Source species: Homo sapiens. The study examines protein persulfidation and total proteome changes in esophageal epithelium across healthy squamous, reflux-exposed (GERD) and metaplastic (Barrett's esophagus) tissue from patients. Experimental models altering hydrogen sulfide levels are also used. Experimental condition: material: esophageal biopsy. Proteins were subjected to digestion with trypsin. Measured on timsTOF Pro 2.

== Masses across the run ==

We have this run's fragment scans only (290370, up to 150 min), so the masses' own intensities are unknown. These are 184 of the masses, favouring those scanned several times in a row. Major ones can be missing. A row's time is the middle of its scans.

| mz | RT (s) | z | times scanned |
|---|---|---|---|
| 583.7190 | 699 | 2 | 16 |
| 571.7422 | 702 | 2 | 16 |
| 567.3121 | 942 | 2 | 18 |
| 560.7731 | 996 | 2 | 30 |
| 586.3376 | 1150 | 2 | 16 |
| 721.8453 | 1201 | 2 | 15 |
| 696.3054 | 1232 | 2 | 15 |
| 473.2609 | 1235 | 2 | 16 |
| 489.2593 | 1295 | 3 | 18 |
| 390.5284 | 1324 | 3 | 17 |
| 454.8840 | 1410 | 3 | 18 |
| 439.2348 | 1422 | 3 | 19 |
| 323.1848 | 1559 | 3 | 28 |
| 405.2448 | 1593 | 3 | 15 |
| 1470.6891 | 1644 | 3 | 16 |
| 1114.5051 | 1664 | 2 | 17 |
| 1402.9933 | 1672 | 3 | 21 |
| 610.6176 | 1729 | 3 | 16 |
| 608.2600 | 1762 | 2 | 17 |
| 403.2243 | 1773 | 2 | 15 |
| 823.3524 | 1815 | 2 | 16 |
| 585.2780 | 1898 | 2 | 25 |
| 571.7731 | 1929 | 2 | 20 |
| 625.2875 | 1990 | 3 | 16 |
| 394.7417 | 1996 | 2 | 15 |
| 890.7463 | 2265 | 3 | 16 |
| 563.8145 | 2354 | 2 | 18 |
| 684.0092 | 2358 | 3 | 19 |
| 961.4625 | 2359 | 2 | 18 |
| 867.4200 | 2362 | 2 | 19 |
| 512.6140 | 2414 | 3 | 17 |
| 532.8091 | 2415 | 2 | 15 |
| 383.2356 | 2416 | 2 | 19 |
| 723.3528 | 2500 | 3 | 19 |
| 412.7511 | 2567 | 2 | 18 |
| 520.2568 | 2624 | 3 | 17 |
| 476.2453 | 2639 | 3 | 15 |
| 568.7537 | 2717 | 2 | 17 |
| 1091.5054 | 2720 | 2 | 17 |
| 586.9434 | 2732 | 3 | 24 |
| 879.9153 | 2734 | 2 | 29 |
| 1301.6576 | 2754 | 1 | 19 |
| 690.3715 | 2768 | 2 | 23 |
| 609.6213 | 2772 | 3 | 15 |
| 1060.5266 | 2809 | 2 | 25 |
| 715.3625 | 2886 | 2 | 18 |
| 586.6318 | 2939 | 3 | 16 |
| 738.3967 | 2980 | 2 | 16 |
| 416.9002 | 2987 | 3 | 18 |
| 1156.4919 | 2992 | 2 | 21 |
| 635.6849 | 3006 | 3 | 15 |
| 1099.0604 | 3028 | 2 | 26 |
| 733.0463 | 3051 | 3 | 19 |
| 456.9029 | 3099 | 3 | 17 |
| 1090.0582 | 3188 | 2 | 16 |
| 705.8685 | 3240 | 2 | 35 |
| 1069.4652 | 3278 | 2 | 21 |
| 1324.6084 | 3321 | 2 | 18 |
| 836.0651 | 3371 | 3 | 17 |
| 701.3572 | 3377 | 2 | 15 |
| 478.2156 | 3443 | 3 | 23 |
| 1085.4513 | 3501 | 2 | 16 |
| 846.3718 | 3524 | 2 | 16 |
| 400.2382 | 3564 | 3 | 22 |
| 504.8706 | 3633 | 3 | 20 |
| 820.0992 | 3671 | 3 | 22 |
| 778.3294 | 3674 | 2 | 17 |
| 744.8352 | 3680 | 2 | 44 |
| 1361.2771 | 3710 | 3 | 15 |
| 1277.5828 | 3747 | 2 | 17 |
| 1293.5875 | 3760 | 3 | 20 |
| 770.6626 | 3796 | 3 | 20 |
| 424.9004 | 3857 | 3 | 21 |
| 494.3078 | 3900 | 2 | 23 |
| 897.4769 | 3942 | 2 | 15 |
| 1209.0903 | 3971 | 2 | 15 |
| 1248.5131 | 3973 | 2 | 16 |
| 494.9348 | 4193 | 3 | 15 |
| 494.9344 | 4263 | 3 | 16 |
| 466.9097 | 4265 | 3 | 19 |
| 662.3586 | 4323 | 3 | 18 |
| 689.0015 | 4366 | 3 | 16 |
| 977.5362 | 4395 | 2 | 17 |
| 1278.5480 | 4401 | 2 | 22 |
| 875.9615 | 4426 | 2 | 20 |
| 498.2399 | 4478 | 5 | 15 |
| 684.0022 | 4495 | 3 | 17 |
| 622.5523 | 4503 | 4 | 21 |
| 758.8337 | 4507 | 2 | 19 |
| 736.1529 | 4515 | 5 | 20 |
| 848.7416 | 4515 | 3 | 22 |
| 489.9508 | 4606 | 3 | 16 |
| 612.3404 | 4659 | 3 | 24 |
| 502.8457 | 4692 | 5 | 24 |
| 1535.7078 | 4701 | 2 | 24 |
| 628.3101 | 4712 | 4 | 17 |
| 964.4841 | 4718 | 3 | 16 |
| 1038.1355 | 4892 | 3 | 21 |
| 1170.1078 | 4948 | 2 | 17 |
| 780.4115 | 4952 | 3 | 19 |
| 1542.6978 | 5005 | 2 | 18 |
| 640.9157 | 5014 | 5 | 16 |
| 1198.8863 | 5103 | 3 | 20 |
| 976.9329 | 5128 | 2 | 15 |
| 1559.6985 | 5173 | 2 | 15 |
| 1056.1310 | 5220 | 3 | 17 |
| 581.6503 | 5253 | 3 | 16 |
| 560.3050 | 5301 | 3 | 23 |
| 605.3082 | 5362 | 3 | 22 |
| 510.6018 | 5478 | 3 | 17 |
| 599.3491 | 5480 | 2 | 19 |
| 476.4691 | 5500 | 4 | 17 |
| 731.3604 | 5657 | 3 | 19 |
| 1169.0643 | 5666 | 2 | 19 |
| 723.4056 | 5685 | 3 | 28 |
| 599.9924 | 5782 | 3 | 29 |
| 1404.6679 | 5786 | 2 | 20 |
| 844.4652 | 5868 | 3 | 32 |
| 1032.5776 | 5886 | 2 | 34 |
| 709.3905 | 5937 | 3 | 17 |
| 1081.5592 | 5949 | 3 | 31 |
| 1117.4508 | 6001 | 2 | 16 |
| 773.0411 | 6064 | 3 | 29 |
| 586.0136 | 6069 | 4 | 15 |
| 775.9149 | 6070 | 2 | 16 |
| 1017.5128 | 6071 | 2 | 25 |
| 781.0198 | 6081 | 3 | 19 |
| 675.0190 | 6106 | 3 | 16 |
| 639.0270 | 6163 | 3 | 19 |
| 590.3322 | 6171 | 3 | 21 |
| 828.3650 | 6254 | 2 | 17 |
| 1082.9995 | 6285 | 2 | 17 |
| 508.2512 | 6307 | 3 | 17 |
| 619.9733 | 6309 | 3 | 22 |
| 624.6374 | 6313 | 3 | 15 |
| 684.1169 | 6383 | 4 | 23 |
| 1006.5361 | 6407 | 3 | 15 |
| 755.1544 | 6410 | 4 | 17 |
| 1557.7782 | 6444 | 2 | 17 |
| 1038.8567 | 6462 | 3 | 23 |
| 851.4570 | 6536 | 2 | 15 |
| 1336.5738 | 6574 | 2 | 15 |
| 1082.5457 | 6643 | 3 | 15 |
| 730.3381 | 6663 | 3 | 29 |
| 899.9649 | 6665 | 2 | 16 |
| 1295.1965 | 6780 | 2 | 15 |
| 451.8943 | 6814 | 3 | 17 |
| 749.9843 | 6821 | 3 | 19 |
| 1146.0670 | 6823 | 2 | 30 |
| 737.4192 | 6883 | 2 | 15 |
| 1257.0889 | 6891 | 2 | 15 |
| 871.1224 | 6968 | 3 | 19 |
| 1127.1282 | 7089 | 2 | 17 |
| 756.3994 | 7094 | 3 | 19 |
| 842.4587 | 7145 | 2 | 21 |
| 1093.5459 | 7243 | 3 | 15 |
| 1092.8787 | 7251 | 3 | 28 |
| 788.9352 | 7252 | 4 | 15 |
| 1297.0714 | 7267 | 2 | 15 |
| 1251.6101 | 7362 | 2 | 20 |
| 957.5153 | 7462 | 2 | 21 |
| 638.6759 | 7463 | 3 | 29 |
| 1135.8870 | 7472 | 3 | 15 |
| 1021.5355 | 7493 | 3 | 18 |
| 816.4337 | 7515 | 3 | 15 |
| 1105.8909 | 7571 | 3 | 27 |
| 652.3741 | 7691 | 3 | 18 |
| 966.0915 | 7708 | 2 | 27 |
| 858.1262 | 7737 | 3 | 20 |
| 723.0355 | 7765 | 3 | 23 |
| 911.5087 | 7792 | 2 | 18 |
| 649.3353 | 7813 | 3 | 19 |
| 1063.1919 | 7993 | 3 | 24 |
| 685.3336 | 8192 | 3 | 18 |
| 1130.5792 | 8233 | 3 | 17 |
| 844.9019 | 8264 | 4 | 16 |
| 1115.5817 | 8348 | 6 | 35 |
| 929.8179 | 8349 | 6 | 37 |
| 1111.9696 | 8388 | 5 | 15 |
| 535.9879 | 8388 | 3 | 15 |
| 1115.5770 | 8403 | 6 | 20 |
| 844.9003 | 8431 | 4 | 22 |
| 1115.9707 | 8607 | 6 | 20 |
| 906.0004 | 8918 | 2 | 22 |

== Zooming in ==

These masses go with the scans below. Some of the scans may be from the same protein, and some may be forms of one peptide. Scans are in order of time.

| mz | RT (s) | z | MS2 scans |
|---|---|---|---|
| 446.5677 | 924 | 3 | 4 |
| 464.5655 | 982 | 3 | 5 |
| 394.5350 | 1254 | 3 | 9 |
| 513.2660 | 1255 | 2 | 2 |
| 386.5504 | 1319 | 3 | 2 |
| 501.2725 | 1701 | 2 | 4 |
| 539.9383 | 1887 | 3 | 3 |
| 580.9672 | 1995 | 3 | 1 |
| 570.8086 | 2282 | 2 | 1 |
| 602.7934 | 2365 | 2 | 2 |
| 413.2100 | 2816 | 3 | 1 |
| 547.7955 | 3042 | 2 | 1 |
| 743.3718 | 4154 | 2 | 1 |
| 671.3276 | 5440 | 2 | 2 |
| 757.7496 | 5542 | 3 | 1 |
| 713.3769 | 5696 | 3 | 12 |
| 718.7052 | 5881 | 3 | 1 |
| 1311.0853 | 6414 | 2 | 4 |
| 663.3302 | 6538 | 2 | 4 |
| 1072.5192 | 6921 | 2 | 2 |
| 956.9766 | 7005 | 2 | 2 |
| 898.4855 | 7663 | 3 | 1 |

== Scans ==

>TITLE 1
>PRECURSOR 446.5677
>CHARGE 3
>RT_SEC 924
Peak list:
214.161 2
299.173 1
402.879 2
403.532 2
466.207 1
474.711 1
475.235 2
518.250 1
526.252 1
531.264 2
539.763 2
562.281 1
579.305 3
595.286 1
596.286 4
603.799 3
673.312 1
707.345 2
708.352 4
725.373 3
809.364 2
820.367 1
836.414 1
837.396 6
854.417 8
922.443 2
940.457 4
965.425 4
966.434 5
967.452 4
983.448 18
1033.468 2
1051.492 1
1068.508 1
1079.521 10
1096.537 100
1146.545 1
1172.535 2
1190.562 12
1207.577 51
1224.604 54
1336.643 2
Fragment matches: 1096.537 y8, 1224.604 y9, 1207.577 y9-NH3, 983.448 y7, 1079.521 y8-NH3, 854.417 y6, 837.396 y6-NH3, 966.434 y7-NH3, 708.352 y5-NH3, 596.286 b5-NH3, 579.305 y4-NH3, 725.373 y5, 603.799 y9-H2O 2+, 539.763 y8-H2O 2+, 836.414 y6-H2O, 1146.545 b9-NH3
Proposed peptides:
#1 LQLEEEQHRR (prob. 99%)

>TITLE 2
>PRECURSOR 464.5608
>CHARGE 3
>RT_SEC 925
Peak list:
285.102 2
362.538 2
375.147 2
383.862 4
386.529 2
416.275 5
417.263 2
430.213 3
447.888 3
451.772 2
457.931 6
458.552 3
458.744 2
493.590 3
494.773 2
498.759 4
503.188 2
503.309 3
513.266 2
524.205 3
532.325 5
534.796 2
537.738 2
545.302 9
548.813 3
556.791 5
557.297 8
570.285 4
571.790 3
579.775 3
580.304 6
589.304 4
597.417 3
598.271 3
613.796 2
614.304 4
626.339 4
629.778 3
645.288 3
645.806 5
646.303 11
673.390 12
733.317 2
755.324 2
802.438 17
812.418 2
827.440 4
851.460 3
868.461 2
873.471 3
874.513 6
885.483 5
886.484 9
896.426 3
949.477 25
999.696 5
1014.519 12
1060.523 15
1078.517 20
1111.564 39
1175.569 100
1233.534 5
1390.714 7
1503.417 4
Fragment matches: 1175.569 y9, 1111.564 y9-CH4SO, 949.477 y7, 1078.517 y8, 802.438 y6, 1014.519 y8-CH4SO, 673.390 y5, 545.302 y4, 645.806 y10 2+, 579.775 y9-NH3 2+, 458.552 precursor-H2O 3+
Proposed peptides:
#1 TDPEM[+15.9949]EKELQR (prob. 90%)

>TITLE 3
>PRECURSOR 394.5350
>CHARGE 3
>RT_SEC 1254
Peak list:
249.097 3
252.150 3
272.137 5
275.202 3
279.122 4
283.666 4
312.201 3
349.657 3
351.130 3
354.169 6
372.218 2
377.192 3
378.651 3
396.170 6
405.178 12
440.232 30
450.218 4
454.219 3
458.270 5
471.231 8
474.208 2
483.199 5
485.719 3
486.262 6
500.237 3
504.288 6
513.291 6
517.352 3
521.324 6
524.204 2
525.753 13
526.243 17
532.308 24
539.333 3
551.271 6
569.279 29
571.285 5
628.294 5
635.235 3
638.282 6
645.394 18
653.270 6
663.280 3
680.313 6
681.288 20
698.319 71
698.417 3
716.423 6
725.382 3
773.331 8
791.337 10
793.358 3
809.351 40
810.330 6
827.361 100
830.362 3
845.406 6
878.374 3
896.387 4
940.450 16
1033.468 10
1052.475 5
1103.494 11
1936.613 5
Compared with scan 1, the neutral mass is about 156.10 Da lighter. Shifted by that mass: that scan's y5 to 569.279 (y4 here), y6 to 698.319 (y5 here), y7 to 827.361 (y6 here), y8 to 940.450 (y7 here).
Fragment matches: 827.361 y6, 698.319 y5, 809.351 y6-H2O, 440.232 y3, 569.279 y4, 681.288 y5-NH3, 526.243 y8-NH3 2+, 940.450 y7, 525.753 y8-H2O 2+, 405.178 y6-H2O 2+, 551.271 y4-H2O, 680.313 y5-H2O, 810.330 y6-NH3, 500.237 internal QLEE, 524.204 internal EEQH
Proposed peptides:
#1 LQLEEEQHR (prob. 99%)

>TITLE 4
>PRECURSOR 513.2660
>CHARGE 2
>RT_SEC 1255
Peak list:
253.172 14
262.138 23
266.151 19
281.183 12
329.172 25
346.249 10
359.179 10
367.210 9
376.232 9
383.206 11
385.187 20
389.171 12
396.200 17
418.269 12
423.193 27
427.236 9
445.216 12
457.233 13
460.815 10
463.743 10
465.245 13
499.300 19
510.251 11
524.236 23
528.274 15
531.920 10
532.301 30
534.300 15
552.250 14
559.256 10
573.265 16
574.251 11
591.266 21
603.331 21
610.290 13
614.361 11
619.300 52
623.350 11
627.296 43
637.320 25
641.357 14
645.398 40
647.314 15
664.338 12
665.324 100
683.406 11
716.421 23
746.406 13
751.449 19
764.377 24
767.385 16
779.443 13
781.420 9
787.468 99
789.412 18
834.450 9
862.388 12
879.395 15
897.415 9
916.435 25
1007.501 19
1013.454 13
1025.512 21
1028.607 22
Fragment matches: none
Proposed peptides: no peptide assigned

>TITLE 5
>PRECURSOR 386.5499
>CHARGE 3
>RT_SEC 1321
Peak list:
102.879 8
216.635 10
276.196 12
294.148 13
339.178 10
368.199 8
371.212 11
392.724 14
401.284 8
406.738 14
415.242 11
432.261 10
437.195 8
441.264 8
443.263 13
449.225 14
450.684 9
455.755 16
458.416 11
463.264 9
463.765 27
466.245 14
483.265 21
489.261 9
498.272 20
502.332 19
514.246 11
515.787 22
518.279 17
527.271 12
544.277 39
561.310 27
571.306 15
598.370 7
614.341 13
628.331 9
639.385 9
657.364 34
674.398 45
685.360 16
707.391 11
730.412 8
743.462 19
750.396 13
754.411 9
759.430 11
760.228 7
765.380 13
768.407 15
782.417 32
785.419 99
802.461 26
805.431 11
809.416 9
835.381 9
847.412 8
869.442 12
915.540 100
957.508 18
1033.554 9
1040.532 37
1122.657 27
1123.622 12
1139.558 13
Fragment matches: 915.540 y7, 785.419 y6-NH3, 674.398 y5, 544.277 y4-NH3, 657.364 y5-NH3, 561.310 y4, 802.461 y6, 483.265 b8-H2O 2+, 392.724 y6-H2O 2+, 466.245 b4-H2O, 415.242 y3-NH3, 432.261 y3, 216.635 y3 2+, 809.416 b7-H2O
Proposed peptides:
#1 QNLQLETRR (prob. 99%)

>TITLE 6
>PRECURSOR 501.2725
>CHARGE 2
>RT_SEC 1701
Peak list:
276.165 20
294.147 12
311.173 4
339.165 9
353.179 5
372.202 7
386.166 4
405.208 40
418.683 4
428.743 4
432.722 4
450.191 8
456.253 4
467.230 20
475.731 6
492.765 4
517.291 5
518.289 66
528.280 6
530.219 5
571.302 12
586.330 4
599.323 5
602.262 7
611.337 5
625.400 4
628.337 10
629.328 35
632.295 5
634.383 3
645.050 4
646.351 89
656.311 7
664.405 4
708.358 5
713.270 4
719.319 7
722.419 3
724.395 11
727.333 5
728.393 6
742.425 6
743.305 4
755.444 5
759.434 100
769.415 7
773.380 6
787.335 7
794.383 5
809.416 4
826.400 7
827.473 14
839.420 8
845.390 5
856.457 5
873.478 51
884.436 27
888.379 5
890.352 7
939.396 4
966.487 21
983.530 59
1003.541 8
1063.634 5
Relative to scan 5, the neutral mass is about 156.10 Da lighter. Moved by the same mass: scan 5's y3 to 276.165 (y2 here), y4 to 405.208 (y3 here), y5 to 518.289 (y4 here), y6 to 646.351 (y5 here), y7 to 759.434 (y6 here).
Fragment matches: 759.434 y6, 646.351 y5, 518.289 y4, 873.478 y7, 405.208 y3, 629.328 y5-NH3, 276.165 y2, 628.337 y5-H2O, 339.165 b3-NH3, 856.457 y7-NH3, 708.358 b6-H2O, 809.416 b7-H2O
Proposed peptides:
#1 QNLQLETR (prob. 99%)

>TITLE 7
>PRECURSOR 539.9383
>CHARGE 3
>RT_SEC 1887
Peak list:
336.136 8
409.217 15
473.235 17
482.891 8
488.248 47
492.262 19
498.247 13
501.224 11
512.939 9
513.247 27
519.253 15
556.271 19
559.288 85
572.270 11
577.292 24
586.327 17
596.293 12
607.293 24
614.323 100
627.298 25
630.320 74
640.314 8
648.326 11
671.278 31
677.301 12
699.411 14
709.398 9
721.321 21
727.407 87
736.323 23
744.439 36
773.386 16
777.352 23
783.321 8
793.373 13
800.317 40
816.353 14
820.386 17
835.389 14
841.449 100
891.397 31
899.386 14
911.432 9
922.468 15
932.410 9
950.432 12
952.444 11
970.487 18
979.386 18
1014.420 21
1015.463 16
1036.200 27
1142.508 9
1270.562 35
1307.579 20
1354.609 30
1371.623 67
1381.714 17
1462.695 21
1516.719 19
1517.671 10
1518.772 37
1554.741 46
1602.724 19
Fragment matches: none
Proposed peptides: not identified

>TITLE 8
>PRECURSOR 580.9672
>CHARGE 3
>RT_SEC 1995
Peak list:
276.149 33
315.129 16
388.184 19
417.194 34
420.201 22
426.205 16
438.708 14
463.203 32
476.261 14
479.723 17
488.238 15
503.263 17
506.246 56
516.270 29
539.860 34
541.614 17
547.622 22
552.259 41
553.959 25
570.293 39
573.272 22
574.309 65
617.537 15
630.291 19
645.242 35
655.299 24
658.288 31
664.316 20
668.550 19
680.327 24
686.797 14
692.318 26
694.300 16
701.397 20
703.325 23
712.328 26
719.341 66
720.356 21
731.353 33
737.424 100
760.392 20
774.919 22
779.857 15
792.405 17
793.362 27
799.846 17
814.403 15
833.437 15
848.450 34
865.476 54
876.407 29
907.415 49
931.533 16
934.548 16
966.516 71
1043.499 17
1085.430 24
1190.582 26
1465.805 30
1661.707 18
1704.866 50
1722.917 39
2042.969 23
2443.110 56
Fragment matches: 737.424 y6, 966.516 y8, 865.476 y7, 848.450 y7-NH3, 876.407 b7, 388.184 b6 2+, 438.708 b7 2+
Proposed peptides:
#1 EM[+15.9949]KELQTQYDALKK (prob. 60%)

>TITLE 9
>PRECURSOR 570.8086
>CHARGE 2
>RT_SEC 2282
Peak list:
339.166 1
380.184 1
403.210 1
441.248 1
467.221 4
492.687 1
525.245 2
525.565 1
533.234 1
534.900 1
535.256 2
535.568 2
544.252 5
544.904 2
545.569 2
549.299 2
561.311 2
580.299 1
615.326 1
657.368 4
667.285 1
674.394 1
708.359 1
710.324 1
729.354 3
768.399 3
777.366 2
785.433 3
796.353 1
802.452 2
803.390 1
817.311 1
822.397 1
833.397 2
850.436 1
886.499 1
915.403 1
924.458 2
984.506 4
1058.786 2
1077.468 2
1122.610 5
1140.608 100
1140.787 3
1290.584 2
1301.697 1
Compared with scan 5, this peptide measures about 17.03 Da lighter. Shared peaks include scan 5's y4, y5 and y6.
Fragment matches: 1140.608 precursor, 467.221 b4, 657.368 y5-NH3, 785.433 y6-NH3, 802.452 y6, 561.311 y4, 674.394 y5, 339.166 b3
Proposed peptides:
#1 [-17.0265]-QNLQLETRR (prob. 90%)

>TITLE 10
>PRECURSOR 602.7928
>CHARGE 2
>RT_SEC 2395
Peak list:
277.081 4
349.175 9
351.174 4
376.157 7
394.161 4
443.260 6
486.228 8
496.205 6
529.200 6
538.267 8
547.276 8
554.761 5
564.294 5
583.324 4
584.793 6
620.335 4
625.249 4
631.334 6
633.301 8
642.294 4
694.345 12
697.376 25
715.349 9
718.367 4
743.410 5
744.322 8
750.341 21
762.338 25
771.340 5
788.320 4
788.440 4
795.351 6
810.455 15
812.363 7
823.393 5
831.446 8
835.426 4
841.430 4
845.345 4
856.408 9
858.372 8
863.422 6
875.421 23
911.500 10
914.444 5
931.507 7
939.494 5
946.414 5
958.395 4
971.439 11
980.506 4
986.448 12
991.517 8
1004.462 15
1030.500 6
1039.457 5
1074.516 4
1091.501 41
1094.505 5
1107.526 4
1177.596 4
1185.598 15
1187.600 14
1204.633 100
Fragment matches: 1091.501 y9, 762.338 y6, 875.421 y7, 1004.462 y8, 986.448 y8-H2O, 971.439 b8, 856.408 b7, 349.175 y3, 744.322 y6-H2O, 486.228 y4, 633.301 y5, 529.200 internal EFHN[+0.9840]
Proposed peptides:
#1 LSELEFHN[+0.9840]SK (prob. 95%)

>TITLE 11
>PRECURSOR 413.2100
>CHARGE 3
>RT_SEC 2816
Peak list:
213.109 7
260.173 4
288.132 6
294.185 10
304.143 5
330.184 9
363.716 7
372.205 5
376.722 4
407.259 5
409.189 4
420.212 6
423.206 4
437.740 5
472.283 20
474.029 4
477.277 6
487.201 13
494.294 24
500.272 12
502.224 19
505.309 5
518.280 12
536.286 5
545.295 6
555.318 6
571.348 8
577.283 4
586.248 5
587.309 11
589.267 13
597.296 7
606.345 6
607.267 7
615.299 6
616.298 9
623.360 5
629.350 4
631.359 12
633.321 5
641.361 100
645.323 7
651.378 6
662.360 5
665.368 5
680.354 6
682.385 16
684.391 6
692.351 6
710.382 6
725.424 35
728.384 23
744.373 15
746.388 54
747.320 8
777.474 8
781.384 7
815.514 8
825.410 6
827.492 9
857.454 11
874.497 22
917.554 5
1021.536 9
Fragment matches: 746.388 y6, 728.384 y6-H2O, 874.497 y7, 487.201 internal DIEE, 589.267 b5-H2O, 631.359 y5, 500.272 y4-H2O, 518.280 y4, 857.454 y7-NH3, 1021.536 y8, 607.267 b5, 304.143 b5 2+, 437.740 y7 2+, 372.205 y3-NH3
Proposed peptides:
#1 SEFKDIEEIK (prob. 90%)

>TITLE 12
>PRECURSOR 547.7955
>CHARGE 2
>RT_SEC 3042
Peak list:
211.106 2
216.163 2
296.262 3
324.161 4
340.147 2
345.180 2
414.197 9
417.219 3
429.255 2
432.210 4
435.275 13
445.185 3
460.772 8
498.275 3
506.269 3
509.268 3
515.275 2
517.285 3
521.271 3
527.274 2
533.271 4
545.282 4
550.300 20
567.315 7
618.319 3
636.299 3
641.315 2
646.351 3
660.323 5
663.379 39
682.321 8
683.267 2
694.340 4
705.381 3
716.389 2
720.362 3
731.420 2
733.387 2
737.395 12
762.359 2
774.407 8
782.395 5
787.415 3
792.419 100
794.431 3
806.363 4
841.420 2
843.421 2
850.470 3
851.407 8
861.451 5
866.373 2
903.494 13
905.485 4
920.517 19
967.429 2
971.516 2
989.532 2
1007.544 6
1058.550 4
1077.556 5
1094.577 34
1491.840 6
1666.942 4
Fragment matches: 792.419 y6, 663.379 y5, 550.300 y4, 920.517 y7, 903.494 y7-NH3, 435.275 y3, 414.197 b4-H2O, 774.407 y6-H2O, 460.772 y7 2+, 1007.544 y8, 660.323 b6, 432.210 b4, 533.271 y4-NH3, 646.351 y5-NH3, 989.532 y8-H2O, 527.274 b5-H2O, 345.180 internal SKE
Proposed peptides:
#1 SSKELDFLR (prob. 99%)

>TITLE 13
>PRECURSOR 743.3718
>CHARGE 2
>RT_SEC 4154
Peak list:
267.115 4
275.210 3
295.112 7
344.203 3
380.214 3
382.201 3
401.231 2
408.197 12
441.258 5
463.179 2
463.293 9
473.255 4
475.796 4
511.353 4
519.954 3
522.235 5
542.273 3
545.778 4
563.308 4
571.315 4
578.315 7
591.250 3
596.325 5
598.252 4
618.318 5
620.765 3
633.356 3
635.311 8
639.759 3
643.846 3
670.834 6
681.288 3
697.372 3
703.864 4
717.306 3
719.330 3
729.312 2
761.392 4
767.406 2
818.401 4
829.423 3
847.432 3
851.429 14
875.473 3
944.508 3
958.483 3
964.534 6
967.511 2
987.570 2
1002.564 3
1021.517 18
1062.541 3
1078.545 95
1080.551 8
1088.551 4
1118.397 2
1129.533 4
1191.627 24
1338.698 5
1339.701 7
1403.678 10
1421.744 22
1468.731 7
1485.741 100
Fragment matches: 1485.741 precursor, 1078.545 y10, 1191.627 y11, 1021.517 y9, 851.429 y7, 408.197 b3, 463.293 y4, 635.311 b6, 578.315 y5, 295.112 b2, 1339.701 y12 iso1, 522.235 b5, 596.325 y11 2+, 1338.698 y12, 267.115 a2, 275.210 y2
Proposed peptides:
#1 M[+15.9949]FIGGLSWDTSKK (prob. 99%)

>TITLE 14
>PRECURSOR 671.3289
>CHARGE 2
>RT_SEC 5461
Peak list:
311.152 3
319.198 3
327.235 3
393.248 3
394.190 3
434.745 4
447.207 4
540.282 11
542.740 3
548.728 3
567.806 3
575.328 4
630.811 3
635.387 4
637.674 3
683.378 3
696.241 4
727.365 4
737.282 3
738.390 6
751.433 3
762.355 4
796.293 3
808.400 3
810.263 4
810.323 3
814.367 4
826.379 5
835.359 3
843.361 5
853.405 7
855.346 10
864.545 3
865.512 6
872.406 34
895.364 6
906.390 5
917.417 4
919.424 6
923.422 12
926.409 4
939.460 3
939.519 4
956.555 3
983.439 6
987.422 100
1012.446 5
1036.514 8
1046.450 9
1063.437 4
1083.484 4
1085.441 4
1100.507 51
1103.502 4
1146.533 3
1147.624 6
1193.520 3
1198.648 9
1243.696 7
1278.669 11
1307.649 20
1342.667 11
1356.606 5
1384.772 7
Fragment matches: 987.422 y7, 1100.507 y8, 872.406 y6, 923.422 y7-CH4SO, 540.282 y4, 1036.514 y8-CH4SO, 1083.484 y8-NH3, 393.248 y3, 808.400 y6-CH4SO
Proposed peptides:
#1 AGLIDW[+31.9898]NM[+15.9949]FVK (prob. 90%)

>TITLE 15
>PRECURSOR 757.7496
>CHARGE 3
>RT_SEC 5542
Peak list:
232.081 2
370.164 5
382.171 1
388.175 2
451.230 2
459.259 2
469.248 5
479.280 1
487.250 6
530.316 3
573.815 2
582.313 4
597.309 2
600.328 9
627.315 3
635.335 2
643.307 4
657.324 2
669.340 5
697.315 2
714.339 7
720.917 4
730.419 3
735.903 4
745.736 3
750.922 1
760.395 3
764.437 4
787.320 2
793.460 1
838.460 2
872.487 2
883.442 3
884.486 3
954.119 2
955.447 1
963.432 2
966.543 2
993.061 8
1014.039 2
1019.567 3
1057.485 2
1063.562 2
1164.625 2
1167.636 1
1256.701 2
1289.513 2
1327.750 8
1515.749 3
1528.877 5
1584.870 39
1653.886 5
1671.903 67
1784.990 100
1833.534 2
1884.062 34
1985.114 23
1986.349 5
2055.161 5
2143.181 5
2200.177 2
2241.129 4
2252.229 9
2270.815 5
Fragment matches: 1784.990 y18, 1671.903 y17, 1584.870 y16, 1884.062 y19, 1985.114 y20, 600.328 b7, 1327.750 y13, 993.061 y20 2+, 487.250 b6, 469.248 b6-H2O, 1653.886 y17-H2O, 2143.181 y22, 720.917 y14 2+, 764.437 y15 2+, 582.313 b7-H2O, 884.486 y18-NH3 2+, 1515.749 b18, 1019.567 y21-H2O 2+, 2200.177 y23, 1063.562 y22-NH3 2+, 388.175 b5, 1256.701 y12, 479.280 y9 2+, 1167.636 b14-H2O
Proposed peptides:
#1 AGSATVLSGSIAGLEGGSQLALRR (prob. 99%)

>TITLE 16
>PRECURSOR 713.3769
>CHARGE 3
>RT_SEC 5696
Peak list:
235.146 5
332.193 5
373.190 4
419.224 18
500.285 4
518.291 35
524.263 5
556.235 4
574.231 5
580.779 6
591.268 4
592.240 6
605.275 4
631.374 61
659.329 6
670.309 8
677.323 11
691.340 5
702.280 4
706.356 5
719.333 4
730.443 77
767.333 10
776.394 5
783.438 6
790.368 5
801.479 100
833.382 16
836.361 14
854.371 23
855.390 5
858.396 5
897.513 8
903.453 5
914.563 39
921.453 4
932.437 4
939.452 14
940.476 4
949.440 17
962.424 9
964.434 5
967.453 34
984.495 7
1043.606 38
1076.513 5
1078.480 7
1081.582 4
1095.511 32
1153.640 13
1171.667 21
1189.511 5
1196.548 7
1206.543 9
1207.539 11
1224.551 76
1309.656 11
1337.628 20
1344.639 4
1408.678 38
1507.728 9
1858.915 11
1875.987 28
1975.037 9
Fragment matches: 801.479 y8, 730.443 y7, 1224.551 b10, 631.374 y6, 914.563 y9, 1408.678 b12, 1043.606 y10, 518.291 y5, 967.453 b8, 1095.511 b9, 1875.987 y17, 854.371 b7, 1171.667 y11, 1337.628 b11, 419.224 y4, 949.440 b8-H2O, 939.452 a8, 836.361 b7-H2O, 1153.640 y11-H2O, 1207.539 b10-NH3, 767.333 b6, 1975.037 y18, 1507.728 b13, 1206.543 b10-H2O, 1078.480 b9-NH3, 903.453 b8-CH4SO, 332.193 y3, 235.146 a2, 790.368 b7-CH4SO, 500.285 y5-H2O
Proposed peptides:
#1 YVNKDM[+15.9949]SIQELAVLVSGQK (prob. 99%)

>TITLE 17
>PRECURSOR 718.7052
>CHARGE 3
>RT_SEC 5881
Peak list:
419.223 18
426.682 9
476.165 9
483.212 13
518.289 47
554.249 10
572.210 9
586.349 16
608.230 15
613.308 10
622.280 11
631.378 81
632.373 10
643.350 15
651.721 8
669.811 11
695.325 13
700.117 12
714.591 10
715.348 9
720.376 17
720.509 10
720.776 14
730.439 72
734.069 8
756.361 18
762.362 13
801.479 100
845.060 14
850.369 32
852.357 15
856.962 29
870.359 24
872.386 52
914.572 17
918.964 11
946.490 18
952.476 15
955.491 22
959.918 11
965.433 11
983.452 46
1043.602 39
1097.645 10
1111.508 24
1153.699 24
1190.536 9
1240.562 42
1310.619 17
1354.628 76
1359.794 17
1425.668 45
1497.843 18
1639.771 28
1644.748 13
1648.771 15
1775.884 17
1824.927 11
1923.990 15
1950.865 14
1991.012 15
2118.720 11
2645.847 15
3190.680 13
Against scan 16, this peptide measures about 15.98 Da heavier. The peaks in common include scan 16's y4, y5, y6, y7, y8, y9 and y10. Shifted by that mass: scan 16's b7 to 870.359, b8 to 983.452, b9 to 1111.508, b10 to 1240.562, y18 to 1991.012.
Fragment matches: 801.479 y8, 631.378 y6, 730.439 y7, 518.289 y5, 983.452 b8, 1240.562 b10, 1043.602 y10, 870.359 b7, 1111.508 b9, 419.223 y4, 946.490 y17 2+, 914.572 y9, 586.349 y11 2+, 852.357 b7-H2O, 1991.012 y18, 762.362 b13 2+, 965.433 b8-H2O, 426.682 b7-H2O 2+
Proposed peptides:
#1 YVNKDM[+31.9898]SIQELAVLVSGQK (prob. 85%)

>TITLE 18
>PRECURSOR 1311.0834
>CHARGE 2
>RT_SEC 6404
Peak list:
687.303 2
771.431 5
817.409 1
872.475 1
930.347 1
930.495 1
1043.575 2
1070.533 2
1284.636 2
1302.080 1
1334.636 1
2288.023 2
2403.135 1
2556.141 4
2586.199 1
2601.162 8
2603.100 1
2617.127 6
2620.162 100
Fragment matches: 2288.023 y21, 1043.575 b10, 1302.080 precursor-H2O 2+, 817.409 b8, 930.347 y8, 930.495 b9
Proposed peptides:
#1 YGLPDSLAILSEM[+15.9949]GEVTDGM[+31.9898]MDTK (prob. 15%)
#2 YGLPDSLAILSEM[+15.9949]GEVTDGMM[+31.9898]DTK (prob. 15%)
The fragments leave the site open.

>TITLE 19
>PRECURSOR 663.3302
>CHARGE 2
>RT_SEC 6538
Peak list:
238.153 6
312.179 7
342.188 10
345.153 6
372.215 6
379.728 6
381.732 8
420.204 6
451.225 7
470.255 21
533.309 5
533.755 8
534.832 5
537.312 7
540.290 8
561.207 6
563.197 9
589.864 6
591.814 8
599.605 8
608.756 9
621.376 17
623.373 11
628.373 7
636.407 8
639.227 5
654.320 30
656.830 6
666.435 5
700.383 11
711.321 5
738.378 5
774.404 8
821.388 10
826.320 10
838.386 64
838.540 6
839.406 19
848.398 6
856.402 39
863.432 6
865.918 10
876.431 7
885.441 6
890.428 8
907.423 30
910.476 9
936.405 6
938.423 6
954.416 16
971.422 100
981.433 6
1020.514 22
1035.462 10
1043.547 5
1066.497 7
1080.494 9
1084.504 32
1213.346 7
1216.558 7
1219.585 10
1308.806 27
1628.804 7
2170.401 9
Compared with scan 14, this peptide measures about 16.00 Da lighter. The peaks in common include that scan's y4. Moved by the same mass: that scan's y6 to 856.402, y7 to 971.422, y8 to 1084.504.
Fragment matches: 971.422 y7, 856.402 y6, 1084.504 y8, 654.320 y5, 907.423 y7-CH4SO, 1020.514 y8-CH4SO, 470.255 b5, 954.416 y7-NH3, 1080.494 b9, 540.290 y4, 533.755 y8-H2O 2+, 1066.497 y8-H2O
Proposed peptides:
#1 AGLIDW[+15.9949]NM[+15.9949]FVK (prob. 75%)

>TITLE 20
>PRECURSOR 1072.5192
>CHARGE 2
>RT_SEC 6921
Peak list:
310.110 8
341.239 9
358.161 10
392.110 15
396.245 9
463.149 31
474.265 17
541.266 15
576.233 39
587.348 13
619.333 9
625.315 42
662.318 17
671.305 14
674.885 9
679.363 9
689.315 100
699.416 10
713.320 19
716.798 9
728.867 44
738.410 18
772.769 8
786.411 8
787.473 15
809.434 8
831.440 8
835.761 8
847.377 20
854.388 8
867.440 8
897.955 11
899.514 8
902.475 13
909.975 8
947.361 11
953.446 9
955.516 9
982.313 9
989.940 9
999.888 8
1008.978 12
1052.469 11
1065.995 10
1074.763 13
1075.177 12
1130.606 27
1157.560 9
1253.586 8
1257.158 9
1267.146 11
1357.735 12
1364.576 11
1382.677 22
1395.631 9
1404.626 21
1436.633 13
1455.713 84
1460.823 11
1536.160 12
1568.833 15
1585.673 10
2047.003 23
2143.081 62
Fragment matches: 689.315 b6, 1455.713 y12, 625.315 y5, 576.233 b5, 463.149 b4, 738.410 y6, 1568.833 y13, 392.110 b3, 671.305 b6-H2O
Proposed peptides:
#1 DM[+15.9949]EALLPLM[+31.9898]NMVIYSIDK (prob. 25%)
#2 DM[+15.9949]EALLPLMNM[+31.9898]VIYSIDK (prob. 15%)
The fragments leave the site open.

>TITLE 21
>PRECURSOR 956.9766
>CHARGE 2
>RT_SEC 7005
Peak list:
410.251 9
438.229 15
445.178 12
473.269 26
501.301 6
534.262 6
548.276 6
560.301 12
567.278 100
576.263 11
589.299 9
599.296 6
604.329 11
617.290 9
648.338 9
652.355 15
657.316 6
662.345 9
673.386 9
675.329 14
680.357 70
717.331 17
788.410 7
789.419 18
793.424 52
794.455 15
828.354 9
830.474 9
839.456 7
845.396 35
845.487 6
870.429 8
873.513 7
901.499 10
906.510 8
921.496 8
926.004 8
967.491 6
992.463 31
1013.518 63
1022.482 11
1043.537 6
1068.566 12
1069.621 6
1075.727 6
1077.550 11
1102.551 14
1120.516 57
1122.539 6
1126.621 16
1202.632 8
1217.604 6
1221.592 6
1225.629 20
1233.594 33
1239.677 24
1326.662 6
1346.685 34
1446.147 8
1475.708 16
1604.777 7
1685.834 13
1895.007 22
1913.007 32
Fragment matches: 567.278 b5, 680.357 b6, 1120.516 y9, 845.396 y7, 1346.685 y11, 1233.594 y10, 992.463 y8, 473.269 y4, 717.331 y6, 1475.708 y12, 438.229 b4, 1685.834 y14-NH3, 1068.566 b9, 662.345 b6-H2O, 921.496 b8
Proposed peptides:
#1 [-18.0106]-EVVQEILQFQEDPQTK (prob. 75%)

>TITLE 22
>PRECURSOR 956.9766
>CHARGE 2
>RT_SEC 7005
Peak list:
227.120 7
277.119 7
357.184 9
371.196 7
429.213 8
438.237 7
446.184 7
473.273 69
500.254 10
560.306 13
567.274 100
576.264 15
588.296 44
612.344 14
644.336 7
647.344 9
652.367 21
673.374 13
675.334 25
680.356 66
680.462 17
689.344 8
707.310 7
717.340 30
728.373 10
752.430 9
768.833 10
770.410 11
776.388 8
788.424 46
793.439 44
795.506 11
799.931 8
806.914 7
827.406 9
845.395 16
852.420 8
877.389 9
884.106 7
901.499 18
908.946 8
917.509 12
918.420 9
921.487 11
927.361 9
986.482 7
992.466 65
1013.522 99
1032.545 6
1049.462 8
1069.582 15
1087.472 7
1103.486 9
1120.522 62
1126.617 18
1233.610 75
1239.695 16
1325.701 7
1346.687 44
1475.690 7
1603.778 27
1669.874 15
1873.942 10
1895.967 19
Fragment matches: 567.274 b5, 1233.610 y10, 473.273 y4, 680.356 b6, 992.466 y8, 1120.522 y9, 1346.687 y11, 588.296 y5, 793.439 b7, 717.340 y6, 1603.778 y13, 652.367 a6, 845.395 y7, 921.487 b8, 1103.486 y9-NH3, 438.237 b4
Proposed peptides:
#1 [-18.0106]-EVVQEILQFQEDPQTK (prob. 75%)

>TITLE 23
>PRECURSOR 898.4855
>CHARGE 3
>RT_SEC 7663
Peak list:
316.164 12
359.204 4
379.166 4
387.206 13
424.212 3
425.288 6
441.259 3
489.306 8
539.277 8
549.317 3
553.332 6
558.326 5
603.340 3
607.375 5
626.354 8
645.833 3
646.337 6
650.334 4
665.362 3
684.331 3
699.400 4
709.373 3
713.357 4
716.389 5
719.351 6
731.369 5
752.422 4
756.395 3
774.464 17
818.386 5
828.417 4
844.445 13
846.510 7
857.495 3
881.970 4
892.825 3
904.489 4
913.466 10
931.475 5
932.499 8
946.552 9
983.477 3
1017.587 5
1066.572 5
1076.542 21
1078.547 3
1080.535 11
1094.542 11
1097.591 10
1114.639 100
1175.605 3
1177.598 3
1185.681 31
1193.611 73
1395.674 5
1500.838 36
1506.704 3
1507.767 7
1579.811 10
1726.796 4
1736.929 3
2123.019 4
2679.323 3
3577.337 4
Fragment matches: 1114.639 y11, 1193.611 b12, 1500.838 y15, 1185.681 y12, 1076.542 b11-H2O, 774.464 y7, 844.445 b9, 316.164 internal PFA, 1094.542 b11, 913.466 b10-H2O, 1579.811 b16, 1097.591 y11-NH3, 946.552 y9, 489.306 y4, 553.332 b6, 716.389 b7, 1017.587 y10, 931.475 b10, 881.970 y17 2+, 1175.605 b12-H2O, 549.317 y11-NH3 2+, 892.825 precursor-NH3 3+
Proposed peptides:
#1 IPTAGIYGASYVPFAAPATATIATLQK (prob. 90%)

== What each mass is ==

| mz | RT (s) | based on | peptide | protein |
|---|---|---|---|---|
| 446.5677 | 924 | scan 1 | LQLEEEQHRR | PPL |
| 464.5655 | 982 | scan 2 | TDPEM[+15.9949]EKELQR | PPL |
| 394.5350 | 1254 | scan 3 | LQLEEEQHR | PPL |
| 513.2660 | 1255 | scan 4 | not assigned | - |
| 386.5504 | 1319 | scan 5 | QNLQLETRR | PPL |
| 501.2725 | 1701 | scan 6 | QNLQLETR | PPL |
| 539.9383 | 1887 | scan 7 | not assigned | - |
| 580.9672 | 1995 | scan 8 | EM[+15.9949]KELQTQYDALKK (uncertain) | MYO18A, if the peptide is right |
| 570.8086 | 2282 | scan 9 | [-17.0265]-QNLQLETRR | PPL |
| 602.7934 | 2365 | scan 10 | LSELEFHN[+0.9840]SK | PPL |
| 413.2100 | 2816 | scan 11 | SEFKDIEEIK | GJB2 |
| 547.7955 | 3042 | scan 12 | SSKELDFLR | PPL |
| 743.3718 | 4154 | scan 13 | M[+15.9949]FIGGLSWDTSKK | HNRNPDL |
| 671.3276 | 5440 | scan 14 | AGLIDW[+31.9898]NM[+15.9949]FVK | PPL |
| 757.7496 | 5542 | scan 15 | AGSATVLSGSIAGLEGGSQLALRR | MYO18A |
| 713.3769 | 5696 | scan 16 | YVNKDM[+15.9949]SIQELAVLVSGQK | PPL |
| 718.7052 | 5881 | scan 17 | YVNKDM[+31.9898]SIQELAVLVSGQK | PPL |
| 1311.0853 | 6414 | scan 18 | YGLPDSLAILSEM[+15.9949]GEVTDGM[+31.9898]MDTK (only a guess) | CCDC47, if the peptide is right |
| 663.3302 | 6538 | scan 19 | AGLIDW[+15.9949]NM[+15.9949]FVK (uncertain) | PPL, if the peptide is right |
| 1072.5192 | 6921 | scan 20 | DM[+15.9949]EALLPLM[+31.9898]NMVIYSIDK (only a guess) | CCDC47, if the peptide is right |
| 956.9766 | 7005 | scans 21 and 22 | [-18.0106]-EVVQEILQFQEDPQTK (uncertain) | PPL, if the peptide is right |
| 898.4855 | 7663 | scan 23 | IPTAGIYGASYVPFAAPATATIATLQK | RBM47 |

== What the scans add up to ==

- Scans 1, 2, 3, 5, 6, 9, 10, 12, 14, 16 and 17: 9 peptides of Periplakin (PPL, O60437). These scans cover residues 1240-1250, 1464-1473, 1544-1562, 1573-1581, 1677-1687 and 1738-1756 of its 1756 residues. Scans 19, 21 and 22 may belong here too.